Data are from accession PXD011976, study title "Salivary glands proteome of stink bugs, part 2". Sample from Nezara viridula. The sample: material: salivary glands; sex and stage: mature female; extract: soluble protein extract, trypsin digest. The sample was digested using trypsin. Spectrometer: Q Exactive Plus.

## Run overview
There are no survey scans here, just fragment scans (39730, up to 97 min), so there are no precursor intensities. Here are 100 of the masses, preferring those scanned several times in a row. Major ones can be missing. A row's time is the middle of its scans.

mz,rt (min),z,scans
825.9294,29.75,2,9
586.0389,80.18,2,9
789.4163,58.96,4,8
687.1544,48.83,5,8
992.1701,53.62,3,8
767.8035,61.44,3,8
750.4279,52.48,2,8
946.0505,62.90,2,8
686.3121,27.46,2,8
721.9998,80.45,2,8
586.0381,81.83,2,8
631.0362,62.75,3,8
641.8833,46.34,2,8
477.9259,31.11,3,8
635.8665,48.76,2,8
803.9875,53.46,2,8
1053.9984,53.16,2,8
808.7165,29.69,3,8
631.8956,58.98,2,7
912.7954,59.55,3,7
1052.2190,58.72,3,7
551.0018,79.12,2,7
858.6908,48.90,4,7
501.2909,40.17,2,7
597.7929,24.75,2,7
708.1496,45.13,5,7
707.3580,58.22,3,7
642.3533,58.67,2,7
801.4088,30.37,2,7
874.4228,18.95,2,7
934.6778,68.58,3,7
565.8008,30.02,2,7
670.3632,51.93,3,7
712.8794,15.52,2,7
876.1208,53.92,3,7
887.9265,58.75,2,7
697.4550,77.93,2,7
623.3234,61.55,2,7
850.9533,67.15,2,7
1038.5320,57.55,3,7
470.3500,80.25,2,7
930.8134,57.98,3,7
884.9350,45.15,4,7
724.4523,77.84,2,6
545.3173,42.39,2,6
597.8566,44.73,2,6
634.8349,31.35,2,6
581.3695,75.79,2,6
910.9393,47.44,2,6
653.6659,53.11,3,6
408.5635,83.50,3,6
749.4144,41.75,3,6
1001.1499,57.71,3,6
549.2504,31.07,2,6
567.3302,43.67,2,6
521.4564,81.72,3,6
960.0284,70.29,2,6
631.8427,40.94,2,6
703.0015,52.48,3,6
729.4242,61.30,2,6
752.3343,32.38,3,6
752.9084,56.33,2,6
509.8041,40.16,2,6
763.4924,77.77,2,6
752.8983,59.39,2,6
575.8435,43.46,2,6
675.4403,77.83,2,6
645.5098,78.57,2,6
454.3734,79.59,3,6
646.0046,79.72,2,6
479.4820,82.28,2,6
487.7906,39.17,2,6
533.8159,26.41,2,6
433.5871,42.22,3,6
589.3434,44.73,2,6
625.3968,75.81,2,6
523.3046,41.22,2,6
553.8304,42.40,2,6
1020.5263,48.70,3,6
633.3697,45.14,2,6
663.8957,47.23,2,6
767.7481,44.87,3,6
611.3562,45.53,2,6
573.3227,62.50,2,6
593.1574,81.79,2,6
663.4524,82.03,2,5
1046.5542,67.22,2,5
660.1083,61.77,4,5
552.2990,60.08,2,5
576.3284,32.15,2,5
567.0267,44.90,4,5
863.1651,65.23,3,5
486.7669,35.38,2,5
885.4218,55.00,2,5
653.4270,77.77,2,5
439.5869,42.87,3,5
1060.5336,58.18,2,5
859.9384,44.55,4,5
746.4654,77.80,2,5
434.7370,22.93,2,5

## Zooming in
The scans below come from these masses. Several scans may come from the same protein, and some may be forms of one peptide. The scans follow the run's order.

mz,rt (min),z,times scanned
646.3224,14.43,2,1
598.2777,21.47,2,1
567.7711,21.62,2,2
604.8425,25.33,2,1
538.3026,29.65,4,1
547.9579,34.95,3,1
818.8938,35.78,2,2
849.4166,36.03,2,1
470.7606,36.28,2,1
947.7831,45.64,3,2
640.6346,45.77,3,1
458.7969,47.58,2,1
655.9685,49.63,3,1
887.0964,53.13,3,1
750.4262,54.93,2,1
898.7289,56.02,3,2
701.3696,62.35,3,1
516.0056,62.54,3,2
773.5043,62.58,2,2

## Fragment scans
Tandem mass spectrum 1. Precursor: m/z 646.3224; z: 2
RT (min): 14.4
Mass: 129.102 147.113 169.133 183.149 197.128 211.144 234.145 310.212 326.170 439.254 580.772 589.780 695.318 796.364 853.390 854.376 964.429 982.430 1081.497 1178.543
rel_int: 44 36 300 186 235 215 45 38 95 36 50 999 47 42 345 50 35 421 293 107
Labelled peaks:
- 147.113: y1
- 234.145: y2
- 695.318: y7
- 796.364: y8
- 853.390: y9
- 982.430: y10
- 1081.497: y11
- 1178.543: y12
- 589.780: y12^2
- 211.144: b2
- 310.212: b3
- 439.254: b4
- 129.102: y1-H2O
- 964.429: y10-H2O
- 580.772: y12-H2O^2
- 183.149: a2
- 169.133: int. PV-CO
- 197.128: int. PV
- 326.170: int. PVE
ID: IPVEGTDTSSASK
Probability: 99%
Competing matches: none found

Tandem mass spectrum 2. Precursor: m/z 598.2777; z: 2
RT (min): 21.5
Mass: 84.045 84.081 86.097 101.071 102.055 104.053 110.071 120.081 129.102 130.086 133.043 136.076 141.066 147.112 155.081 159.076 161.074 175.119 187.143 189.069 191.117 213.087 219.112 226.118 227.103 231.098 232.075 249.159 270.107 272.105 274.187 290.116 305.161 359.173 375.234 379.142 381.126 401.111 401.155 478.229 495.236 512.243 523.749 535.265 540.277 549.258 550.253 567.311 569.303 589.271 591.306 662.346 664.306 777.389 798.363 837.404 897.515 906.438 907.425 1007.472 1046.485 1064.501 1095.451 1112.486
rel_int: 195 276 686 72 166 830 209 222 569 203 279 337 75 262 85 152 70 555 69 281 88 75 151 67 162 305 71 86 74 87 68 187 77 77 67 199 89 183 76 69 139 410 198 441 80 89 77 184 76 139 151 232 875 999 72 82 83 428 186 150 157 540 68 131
Labelled peaks:
- 175.119: y1
- 274.187: y2
- 375.234: y3
- 535.265: y4
- 664.306: y5
- 777.389: y6
- 906.438: y7
- 1007.472: y8
- 1064.501: y9
- 189.069: b2
- 290.116: b3
- 495.236: y8-H2O^2
- 1046.485: y9-H2O
- 523.749: y9-H2O^2
- 272.105: b3-H2O
- 161.074: a2
- 589.271: parent-H2O^2
- 141.066: int. GT-H2O
- 159.076: int. GT
- 213.087: int. TE-H2O
- 231.098: int. TE
- 84.045: immonium E-H2O
- 86.097: immonium L/I
- 102.055: immonium E
- 104.053: immonium M
- 133.043: immonium C(cam)
ID: MGTELEC[+57.0215]TVR
Probability: 99%
Competing matches: none found

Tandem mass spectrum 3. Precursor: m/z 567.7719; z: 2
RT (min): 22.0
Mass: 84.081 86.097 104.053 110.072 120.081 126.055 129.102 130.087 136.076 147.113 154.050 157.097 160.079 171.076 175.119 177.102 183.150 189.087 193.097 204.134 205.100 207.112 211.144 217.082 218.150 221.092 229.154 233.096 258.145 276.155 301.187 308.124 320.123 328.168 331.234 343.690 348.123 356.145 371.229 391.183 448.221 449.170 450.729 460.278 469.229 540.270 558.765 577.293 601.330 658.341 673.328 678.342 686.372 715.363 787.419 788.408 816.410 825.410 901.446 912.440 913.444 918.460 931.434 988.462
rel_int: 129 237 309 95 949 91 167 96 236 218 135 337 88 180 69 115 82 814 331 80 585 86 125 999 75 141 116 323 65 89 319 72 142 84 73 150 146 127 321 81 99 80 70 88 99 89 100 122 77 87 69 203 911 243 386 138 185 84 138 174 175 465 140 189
Labelled peaks:
- 147.113: y1
- 218.150: y2
- 331.234: y3
- 460.278: y4
- 686.372: y6
- 343.690: y6^2
- 787.419: y7
- 918.460: y8
- 217.082: b2
- 348.123: b3
- 449.170: b4
- 129.102: y1-H2O
- 130.087: y1-NH3
- 450.729: y8-H2O^2
- 189.087: a2
- 558.765: parent-H2O^2
- 205.100: int. MT-CO
- 233.096: int. MT
- 356.145: int. PEE
- 469.229: int. PEEL
- 540.270: int. PEELA
- 84.081: immonium K-NH3
- 86.097: immonium L/I
- 104.053: immonium M
ID: SEMTPEELAK
Probability: 99%
Competing matches: none found
Looks chimeric with: GYSFTTTAER (2+), giving y1 175.119, b2 221.092, b3 308.124, y5 577.293, y6 678.342, y7 825.410, y8 912.440

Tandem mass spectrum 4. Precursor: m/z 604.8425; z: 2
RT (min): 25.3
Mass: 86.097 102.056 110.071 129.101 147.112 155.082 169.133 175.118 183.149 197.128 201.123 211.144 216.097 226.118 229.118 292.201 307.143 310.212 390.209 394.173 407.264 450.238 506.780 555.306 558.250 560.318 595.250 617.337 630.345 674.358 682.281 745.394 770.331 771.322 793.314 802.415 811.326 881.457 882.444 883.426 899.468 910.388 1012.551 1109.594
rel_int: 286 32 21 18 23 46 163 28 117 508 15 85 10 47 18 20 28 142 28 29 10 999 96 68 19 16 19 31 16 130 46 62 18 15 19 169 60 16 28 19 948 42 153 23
Labelled peaks: no ion series assigned
ID: no peptide assigned
Several fragments fit a peptide of similar m/z: TNENVETIVESSNSC[+57.0215]K (3+), giving y1 147.112, b2 216.097, y2 307.143, y3 394.173, b5 558.250, y5 595.250, y6 682.281, y7 811.326, y8 910.388

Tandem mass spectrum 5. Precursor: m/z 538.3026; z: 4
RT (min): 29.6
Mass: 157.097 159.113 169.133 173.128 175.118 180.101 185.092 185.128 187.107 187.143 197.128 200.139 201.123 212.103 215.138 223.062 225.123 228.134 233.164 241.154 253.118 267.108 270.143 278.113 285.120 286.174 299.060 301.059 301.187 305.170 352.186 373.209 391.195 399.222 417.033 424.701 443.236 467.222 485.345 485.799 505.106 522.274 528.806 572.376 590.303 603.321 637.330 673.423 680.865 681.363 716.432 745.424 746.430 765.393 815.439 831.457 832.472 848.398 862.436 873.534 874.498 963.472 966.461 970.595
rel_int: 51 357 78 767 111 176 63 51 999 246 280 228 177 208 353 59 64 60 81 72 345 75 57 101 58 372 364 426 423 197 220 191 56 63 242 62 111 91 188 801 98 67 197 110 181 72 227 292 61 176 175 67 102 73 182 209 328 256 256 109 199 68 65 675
Labelled peaks:
- 485.345: y4
- 572.376: y5
- 673.423: y6
- 873.534: y8
- 970.595: y9
- 485.799: y9^2
- 201.123: b2
- 467.222: b4
- 637.330: b6
- 765.393: b7
- 966.461: b9
- 173.128: a2
- 399.222: int. STLP
ID: SIEHAVQNSTLPSITSPIKK
Probability: 99%
Competing matches: none found

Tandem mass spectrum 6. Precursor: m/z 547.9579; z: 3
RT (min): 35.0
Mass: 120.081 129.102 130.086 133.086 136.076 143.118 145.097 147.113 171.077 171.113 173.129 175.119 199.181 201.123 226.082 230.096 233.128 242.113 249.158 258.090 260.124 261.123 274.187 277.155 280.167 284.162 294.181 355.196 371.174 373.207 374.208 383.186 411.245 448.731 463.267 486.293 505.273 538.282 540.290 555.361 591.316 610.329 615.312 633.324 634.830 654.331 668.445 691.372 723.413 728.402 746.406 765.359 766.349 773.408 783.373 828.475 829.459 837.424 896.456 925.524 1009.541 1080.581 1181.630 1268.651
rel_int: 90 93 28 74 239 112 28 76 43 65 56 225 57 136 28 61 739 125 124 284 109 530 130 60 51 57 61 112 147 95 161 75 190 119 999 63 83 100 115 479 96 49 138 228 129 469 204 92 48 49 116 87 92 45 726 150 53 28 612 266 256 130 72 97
Labelled peaks:
- 175.119: y1
- 274.187: y2
- 411.245: y3
- 540.290: y4
- 654.331: y5
- 783.373: y6
- 896.456: y7
- 448.731: y7^2
- 1009.541: y8
- 505.273: y8^2
- 1080.581: y9
- 1181.630: y10
- 591.316: y10^2
- 1268.651: y11
- 634.830: y11^2
- 691.372: y12^2
- 261.123: b2
- 374.208: b3
- 633.324: b6
- 746.406: b7
- 765.359: y6-H2O
- 766.349: y6-NH3
- 383.186: y6-H2O^2
- 615.312: b6-H2O
- 728.402: b7-H2O
- 233.128: a2
- 173.129: int. LS-CO
- 201.123: int. LS
- 242.113: int. STA-H2O
- 249.158: int. YL-CO
- 260.124: int. STA
- 277.155: int. YL
- 373.207: int. LSTA
- 136.076: immonium Y
ID: PYLSTALLENEHVR
Probability: 99%
Competing matches: none found

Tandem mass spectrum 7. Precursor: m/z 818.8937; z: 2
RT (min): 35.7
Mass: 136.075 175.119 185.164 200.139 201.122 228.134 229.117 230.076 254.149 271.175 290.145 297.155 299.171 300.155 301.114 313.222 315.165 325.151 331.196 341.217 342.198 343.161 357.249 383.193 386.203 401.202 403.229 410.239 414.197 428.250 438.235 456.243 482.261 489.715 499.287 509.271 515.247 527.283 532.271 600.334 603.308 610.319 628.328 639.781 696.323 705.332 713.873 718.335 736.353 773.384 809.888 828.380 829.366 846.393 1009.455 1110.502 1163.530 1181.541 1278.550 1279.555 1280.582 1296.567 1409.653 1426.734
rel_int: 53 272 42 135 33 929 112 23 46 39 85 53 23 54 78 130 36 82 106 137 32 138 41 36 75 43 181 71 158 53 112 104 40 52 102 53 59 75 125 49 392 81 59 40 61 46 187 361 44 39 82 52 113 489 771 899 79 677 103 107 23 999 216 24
Labelled peaks: no ion series assigned
ID: no confident match

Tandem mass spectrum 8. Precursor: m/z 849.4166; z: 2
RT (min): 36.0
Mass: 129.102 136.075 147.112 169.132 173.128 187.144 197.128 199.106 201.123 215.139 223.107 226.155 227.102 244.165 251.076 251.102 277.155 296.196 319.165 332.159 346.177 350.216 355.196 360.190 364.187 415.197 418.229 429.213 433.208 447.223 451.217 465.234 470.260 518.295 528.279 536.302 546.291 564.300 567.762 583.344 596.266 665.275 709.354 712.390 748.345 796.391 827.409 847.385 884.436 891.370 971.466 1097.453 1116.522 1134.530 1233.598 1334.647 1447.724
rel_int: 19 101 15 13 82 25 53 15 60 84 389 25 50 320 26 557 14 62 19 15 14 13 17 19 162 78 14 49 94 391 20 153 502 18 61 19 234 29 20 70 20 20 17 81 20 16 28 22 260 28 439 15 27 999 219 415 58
Labelled peaks:
- 147.112: y1
- 244.165: y2
- 470.260: y4
- 583.344: y5
- 712.390: y6
- 827.409: y7
- 884.436: y8
- 971.466: y9
- 1134.530: y10
- 567.762: y10^2
- 1233.598: y11
- 1334.647: y12
- 1447.724: y13
- 251.102: b2
- 364.187: b3
- 465.234: b4
- 564.300: b5
- 129.102: y1-H2O
- 226.155: y2-H2O
- 355.196: y3-H2O
- 1116.522: y10-H2O
- 346.177: b3-H2O
- 447.223: b4-H2O
- 546.291: b5-H2O
- 709.354: b6-H2O
- 796.391: b7-H2O
- 223.107: a2
- 173.128: int. TV-CO
- 187.144: int. IT-CO
- 197.128: int. IT-H2O
- 199.106: int. PE-CO
- 201.123: int. TV
- 215.139: int. IT
- 227.102: int. PE
- 277.155: int. YI
- 451.217: int. TVYS
- 136.075: immonium Y
ID: SYITVYSGDELPEPK
Probability: 99%
Competing matches: none found

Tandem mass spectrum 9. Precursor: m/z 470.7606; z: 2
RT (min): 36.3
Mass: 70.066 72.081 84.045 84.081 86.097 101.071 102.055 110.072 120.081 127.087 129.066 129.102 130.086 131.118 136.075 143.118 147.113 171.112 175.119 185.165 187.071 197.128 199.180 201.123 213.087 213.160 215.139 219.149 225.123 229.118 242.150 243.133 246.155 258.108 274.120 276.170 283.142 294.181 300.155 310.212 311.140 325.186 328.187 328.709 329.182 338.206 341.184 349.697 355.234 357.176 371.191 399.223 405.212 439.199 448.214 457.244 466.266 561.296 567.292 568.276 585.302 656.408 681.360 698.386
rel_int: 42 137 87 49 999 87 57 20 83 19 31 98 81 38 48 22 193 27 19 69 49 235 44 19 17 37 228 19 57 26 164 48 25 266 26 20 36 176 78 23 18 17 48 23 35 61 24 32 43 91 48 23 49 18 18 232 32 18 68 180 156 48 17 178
Labelled peaks:
- 147.113: y1
- 294.181: y2
- 457.244: y3
- 585.302: y4
- 698.386: y5
- 349.697: y5^2
- 243.133: b2
- 129.102: y1-H2O
- 130.086: y1-NH3
- 276.170: y2-H2O
- 567.292: y4-H2O
- 568.276: y4-NH3
- 681.360: y5-NH3
- 341.184: y5-NH3^2
- 225.123: b2-H2O
- 338.206: b3-H2O
- 466.266: b4-H2O
- 102.055: a1
- 215.139: a2
- 242.150: int. LQ
- 283.142: int. YF-CO
- 311.140: int. YF
- 355.234: int. LLQ
- 405.212: int. LQY
- 439.199: int. QYF
- 84.045: immonium E-H2O
- 84.081: immonium K-NH3
- 86.097: immonium L/I
- 101.071: immonium Q
- 120.081: immonium F
- 136.075: immonium Y
ID: ELLQYFK
Probability: 99%
Competing matches: none found

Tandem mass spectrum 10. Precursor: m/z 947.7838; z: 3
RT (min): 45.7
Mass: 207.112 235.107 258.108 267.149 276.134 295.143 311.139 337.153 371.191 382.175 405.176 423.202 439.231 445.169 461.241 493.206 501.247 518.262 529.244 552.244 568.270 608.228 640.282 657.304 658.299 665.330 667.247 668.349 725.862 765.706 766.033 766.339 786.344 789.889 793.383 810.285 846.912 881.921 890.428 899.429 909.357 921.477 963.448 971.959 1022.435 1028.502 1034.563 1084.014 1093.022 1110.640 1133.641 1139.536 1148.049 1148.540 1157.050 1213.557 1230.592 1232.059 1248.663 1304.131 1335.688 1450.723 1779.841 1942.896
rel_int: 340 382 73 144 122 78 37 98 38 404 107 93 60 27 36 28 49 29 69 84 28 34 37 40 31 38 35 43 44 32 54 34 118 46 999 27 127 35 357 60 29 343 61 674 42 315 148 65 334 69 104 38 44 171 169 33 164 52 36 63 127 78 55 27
Labelled peaks: no ion series assigned
ID: no reliable match

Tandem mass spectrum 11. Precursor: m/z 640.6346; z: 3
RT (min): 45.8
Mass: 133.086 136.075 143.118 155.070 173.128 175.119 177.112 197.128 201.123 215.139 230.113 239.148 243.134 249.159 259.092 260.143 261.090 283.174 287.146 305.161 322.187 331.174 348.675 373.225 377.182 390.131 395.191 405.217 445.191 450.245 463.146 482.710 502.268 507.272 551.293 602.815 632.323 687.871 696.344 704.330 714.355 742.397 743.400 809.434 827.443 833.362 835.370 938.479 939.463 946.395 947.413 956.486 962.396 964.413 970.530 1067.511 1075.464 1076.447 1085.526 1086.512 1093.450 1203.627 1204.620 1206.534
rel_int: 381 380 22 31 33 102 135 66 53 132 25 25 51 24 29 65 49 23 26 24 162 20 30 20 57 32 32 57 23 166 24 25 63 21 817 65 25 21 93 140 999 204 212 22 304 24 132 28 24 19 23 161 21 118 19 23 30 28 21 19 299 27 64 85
Labelled peaks:
- 175.119: y1
- 322.187: y2
- 450.245: y3
- 551.293: y4
- 714.355: y5
- 827.443: y6
- 956.486: y7
- 1085.526: y8
- 260.143: b2
- 373.225: b3
- 502.268: b4
- 704.330: b6
- 835.370: b7
- 964.413: b8
- 482.710: b8^2
- 1093.450: b9
- 1206.534: b10
- 305.161: y2-NH3
- 696.344: y5-H2O
- 348.675: y5-H2O^2
- 809.434: y6-H2O
- 405.217: y6-H2O^2
- 938.479: y7-H2O
- 939.463: y7-NH3
- 1067.511: y8-H2O
- 946.395: b8-H2O
- 215.139: int. LE-CO
- 230.113: int. TQ
- 243.134: int. LE
- 259.092: int. EE
- 261.090: int. ME
- 377.182: int. TQF
- 390.131: int. MEE
- 445.191: int. LESD
- 463.146: int. ESDM
- 136.075: immonium Y
ID: MKLESDMEELYTQFR
Probability: 99%
Competing matches: none found

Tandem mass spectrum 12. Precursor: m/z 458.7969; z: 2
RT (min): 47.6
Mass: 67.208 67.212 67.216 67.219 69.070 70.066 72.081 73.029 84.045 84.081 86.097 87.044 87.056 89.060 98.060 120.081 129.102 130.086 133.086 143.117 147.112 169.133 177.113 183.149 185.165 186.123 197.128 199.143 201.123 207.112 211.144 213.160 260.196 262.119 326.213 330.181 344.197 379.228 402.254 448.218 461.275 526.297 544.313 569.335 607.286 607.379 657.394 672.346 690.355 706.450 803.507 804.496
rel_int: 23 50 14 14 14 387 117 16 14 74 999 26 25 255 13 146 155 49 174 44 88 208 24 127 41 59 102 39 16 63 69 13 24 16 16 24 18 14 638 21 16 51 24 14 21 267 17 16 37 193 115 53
Labelled peaks:
- 147.112: y1
- 260.196: y2
- 607.379: y5
- 706.450: y6
- 803.507: y7
- 402.254: y7^2
- 211.144: b2
- 544.313: b5
- 657.394: b6
- 129.102: y1-H2O
- 130.086: y1-NH3
- 526.297: b5-H2O
- 183.149: a2
- 169.133: int. PV-CO
- 197.128: int. PV
- 201.123: int. SL
- 344.197: int. PVF
- 461.275: int. FSLL
- 70.066: immonium P
- 72.081: immonium V
- 84.081: immonium K-NH3
- 86.097: immonium L/I
- 120.081: immonium F
ID: LPVFSLLK
Probability: 90%
Competing matches: none found

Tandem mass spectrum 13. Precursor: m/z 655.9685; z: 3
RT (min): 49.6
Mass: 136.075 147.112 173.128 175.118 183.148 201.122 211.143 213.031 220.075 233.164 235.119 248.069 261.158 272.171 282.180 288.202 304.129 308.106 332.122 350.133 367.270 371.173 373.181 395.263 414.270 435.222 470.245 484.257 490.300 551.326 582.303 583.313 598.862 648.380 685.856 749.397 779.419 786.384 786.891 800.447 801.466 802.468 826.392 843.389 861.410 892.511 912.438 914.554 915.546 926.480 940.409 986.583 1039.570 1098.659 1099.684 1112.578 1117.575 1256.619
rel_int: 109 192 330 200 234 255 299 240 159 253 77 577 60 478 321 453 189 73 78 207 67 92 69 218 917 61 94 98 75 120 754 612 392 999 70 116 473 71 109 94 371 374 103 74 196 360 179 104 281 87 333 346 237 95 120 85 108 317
Labelled peaks:
- 147.112: y1
- 414.270: y4
- 551.326: y5
- 648.380: y6
- 779.419: y7
- 1039.570: y9
- 1256.619: y11
- 786.384: y14^2
- 248.069: b2
- 220.075: a2
- 332.122: int. FSD-H2O
- 350.133: int. FSD
- 786.891: y14^2 M+1
ID: SC[+57.0215]FSDIGC[+57.0215]FLMPHPGLK
Probability: 90%
Competing matches: none found

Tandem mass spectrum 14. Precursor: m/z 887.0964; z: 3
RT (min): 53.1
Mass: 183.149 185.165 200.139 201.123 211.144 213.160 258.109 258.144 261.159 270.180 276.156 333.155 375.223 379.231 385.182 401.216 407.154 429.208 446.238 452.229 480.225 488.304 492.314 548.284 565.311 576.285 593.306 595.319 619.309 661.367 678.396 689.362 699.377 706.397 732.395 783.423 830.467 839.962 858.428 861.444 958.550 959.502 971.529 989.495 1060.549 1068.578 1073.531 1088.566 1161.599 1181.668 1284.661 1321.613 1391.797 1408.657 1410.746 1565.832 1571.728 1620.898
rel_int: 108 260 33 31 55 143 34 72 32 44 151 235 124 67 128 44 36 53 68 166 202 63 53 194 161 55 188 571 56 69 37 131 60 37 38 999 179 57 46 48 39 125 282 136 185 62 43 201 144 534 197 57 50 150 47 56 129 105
Labelled peaks:
- 276.156: y2
- 375.223: y3
- 488.304: y4
- 830.467: y7
- 959.502: y8
- 1060.549: y9
- 1161.599: y10
- 1321.613: y11
- 1408.657: y12
- 1571.728: y13
- 213.160: b2
- 270.180: b3
- 619.309: b6
- 732.395: b7
- 861.444: b8
- 989.495: b9
- 1088.566: b10
- 258.144: y2-H2O
- 185.165: a2
- 407.154: int. GYDA
ID: VIGYDALEQVYSC[+57.0215]TTEDNILVEK
Probability: 99%
Competing matches: none found

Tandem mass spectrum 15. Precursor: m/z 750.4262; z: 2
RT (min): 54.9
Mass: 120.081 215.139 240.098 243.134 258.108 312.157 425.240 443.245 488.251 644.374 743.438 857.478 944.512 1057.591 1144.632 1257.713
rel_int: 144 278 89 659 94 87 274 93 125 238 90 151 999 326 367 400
Labelled peaks:
- 644.374: y5
- 743.438: y6
- 857.478: y7
- 944.512: y8
- 1057.591: y9
- 1144.632: y10
- 1257.713: y11
- 243.134: b2
- 443.245: b4
- 425.240: b4-H2O
- 215.139: a2
ID: IELSISNVENLLR
Probability: 99%
Competing matches: none found

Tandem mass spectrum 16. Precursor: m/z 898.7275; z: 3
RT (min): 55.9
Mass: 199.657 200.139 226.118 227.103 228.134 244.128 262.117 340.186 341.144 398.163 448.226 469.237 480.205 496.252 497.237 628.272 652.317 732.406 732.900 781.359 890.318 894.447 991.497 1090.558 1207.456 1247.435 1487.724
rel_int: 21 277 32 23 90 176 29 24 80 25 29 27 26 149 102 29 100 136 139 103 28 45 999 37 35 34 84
Labelled peaks:
- 448.226: y3
- 652.317: y5
- 781.359: y6
- 894.447: y7
- 991.497: y8
- 496.252: y8^2
- 1090.558: y9
- 1487.724: y13
- 228.134: b2
- 1207.456: b10
- 1247.435: b11-NH3
- 200.139: a2
- 227.103: int. PE
- 340.186: int. PLE
- 341.144: int. PEN
- 398.163: int. GPEN
ID: NITTDDDDWMGPENVPLEGFSWR
Probability: 90%
Competing matches: none found

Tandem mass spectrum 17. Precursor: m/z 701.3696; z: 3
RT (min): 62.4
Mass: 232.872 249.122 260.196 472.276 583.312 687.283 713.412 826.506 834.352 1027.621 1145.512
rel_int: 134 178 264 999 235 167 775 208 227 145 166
Labelled peaks:
- 260.196: y2
- 472.276: y4
- 713.412: y6
- 826.506: y7
- 834.352: b7
- 583.312: y5-NH3
- 249.122: a2
ID: FELDEEALESLLLQPDIK
Probability: 90%
Competing matches: none found

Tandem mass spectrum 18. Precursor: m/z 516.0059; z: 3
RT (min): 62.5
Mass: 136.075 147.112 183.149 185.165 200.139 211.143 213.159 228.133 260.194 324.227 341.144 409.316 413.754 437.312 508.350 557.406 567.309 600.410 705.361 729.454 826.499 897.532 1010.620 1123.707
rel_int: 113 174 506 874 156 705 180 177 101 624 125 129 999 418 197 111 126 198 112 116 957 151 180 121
Labelled peaks:
- 147.112: y1
- 260.194: y2
- 600.410: y5
- 729.454: y6
- 826.499: y7
- 413.754: y7^2
- 897.532: y8
- 1010.620: y9
- 1123.707: y10
- 213.159: b2
- 185.165: a2
- 183.149: int. PL-CO
- 200.139: int. NL-CO
- 211.143: int. PL
- 228.133: int. NL
- 324.227: int. PLL
- 341.144: int. PEN
- 437.312: int. PLLL
- 508.350: int. PLLLA
- 567.309: int. PENLI
ID: LVPLLLAPENLILK
Probability: 99%
Competing matches: none found

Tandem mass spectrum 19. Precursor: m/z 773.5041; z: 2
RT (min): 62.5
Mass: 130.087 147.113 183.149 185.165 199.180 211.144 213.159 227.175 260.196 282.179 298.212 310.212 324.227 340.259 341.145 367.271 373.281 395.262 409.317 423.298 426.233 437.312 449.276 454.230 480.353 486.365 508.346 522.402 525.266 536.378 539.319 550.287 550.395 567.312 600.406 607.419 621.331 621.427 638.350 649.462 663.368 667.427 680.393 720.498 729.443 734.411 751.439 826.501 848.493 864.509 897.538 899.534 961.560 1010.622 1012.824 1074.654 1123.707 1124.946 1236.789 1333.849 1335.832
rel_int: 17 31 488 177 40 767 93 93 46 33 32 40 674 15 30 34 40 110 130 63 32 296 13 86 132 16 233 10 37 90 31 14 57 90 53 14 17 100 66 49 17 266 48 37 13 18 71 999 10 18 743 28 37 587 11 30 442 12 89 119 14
Same neutral mass as scan 18, in a different charge state and at about the same time. The peaks in common include that scan's y1, y2, y5, y6, y7, y8, y9 and y10.
Labelled peaks:
- 147.113: y1
- 260.196: y2
- 373.281: y3
- 486.365: y4
- 600.406: y5
- 729.443: y6
- 826.501: y7
- 897.538: y8
- 449.276: y8^2
- 1010.622: y9
- 1123.707: y10
- 1236.789: y11
- 1333.849: y12
- 667.427: y12^2
- 213.159: b2
- 310.212: b3
- 423.298: b4
- 536.378: b5
- 649.462: b6
- 720.498: b7
- 130.087: y1-NH3
- 185.165: a2
- 183.149: int. PL-CO
- 199.180: int. LL-CO
- 211.144: int. PL
- 227.175: int. LL
- 282.179: int. LAP
- 298.212: int. LLA
- 324.227: int. PLL
- 340.259: int. LLL
- 341.145: int. PEN
- 395.262: int. LLAP
- 437.312: int. PLLL
- 454.230: int. PENL
- 508.346: int. PLLLA
- 567.312: int. PENLI
- 680.393: int. PENLIL
ID: LVPLLLAPENLILK
Probability: 99%
Competing matches: none found

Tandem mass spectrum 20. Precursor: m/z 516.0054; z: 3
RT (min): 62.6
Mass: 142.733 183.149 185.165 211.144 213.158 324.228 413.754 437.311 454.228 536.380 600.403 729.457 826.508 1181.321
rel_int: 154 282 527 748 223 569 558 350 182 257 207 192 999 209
The same neutral mass as scan 19, at another charge and at about the same time. The peaks in common include scan 19's b2, b5, y5, y6 and y7.
Labelled peaks:
- 600.403: y5
- 729.457: y6
- 826.508: y7
- 413.754: y7^2
- 213.158: b2
- 536.380: b5
- 185.165: a2
- 183.149: int. PL-CO
- 211.144: int. PL
- 324.228: int. PLL
- 437.311: int. PLLL
- 454.228: int. PENL
ID: LVPLLLAPENLILK
Probability: 90%
Competing matches: none found

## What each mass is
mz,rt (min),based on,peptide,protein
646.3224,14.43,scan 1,IPVEGTDTSSASK,S1 motif domain-containing protein (A0A9P0H655)
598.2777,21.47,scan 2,MGTELEC[+57.0215]TVR,S1 motif domain-containing protein (A0A9P0H655)
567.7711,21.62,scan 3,SEMTPEELAK,Small nuclear ribonucleoprotein Sm D2 (A0A9P0MRI6)
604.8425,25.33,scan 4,unlabelled,-
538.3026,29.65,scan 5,SIEHAVQNSTLPSITSPIKK,GB1/RHD3-type G domain-containing protein (A0A9P0H4D0)
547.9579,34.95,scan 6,PYLSTALLENEHVR,GB1/RHD3-type G domain-containing protein (A0A9P0H4D0)
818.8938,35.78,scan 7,unlabelled,-
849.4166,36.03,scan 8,SYITVYSGDELPEPK,GB1/RHD3-type G domain-containing protein (A0A9P0H4D0)
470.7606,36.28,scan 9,ELLQYFK,GB1/RHD3-type G domain-containing protein (A0A9P0H4D0)
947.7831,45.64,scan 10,unlabelled,-
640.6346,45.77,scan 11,MKLESDMEELYTQFR,GB1/RHD3-type G domain-containing protein (A0A9P0H4D0)
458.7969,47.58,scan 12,LPVFSLLK,S1 motif domain-containing protein (A0A9P0H655)
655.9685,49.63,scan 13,SC[+57.0215]FSDIGC[+57.0215]FLMPHPGLK,GB1/RHD3-type G domain-containing protein (A0A9P0H4D0)
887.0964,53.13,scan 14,VIGYDALEQVYSC[+57.0215]TTEDNILVEK,S1 motif domain-containing protein (A0A9P0H655)
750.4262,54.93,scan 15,IELSISNVENLLR,S1 motif domain-containing protein (A0A9P0H655)
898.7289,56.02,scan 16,NITTDDDDWMGPENVPLEGFSWR,GB1/RHD3-type G domain-containing protein (A0A9P0H4D0)
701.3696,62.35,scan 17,FELDEEALESLLLQPDIK,GB1/RHD3-type G domain-containing protein (A0A9P0H4D0)
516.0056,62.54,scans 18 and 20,LVPLLLAPENLILK,GB1/RHD3-type G domain-containing protein (A0A9P0H4D0)
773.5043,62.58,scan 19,LVPLLLAPENLILK,GB1/RHD3-type G domain-containing protein (A0A9P0H4D0)

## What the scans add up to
- Scans 1, 2, 12, 14 and 15: 5 peptides of S1 motif domain-containing protein (NEZAVI_LOCUS6301, A0A9P0H655). These scans cover residues 412-434, 586-593, 773-785, 795-804 and 955-967 of its 1394 residues.
- Scans 5, 6, 8, 9, 11, 13, 16, 17, 18, 19 and 20: 9 peptides of GB1/RHD3-type G domain-containing protein (NEZAVI_LOCUS4871, A0A9P0H4D0). These scans cover residues 43-60, 96-118, 264-280, 305-318, 329-350, 385-398, 424-438 and 535-554 of its 560 residues.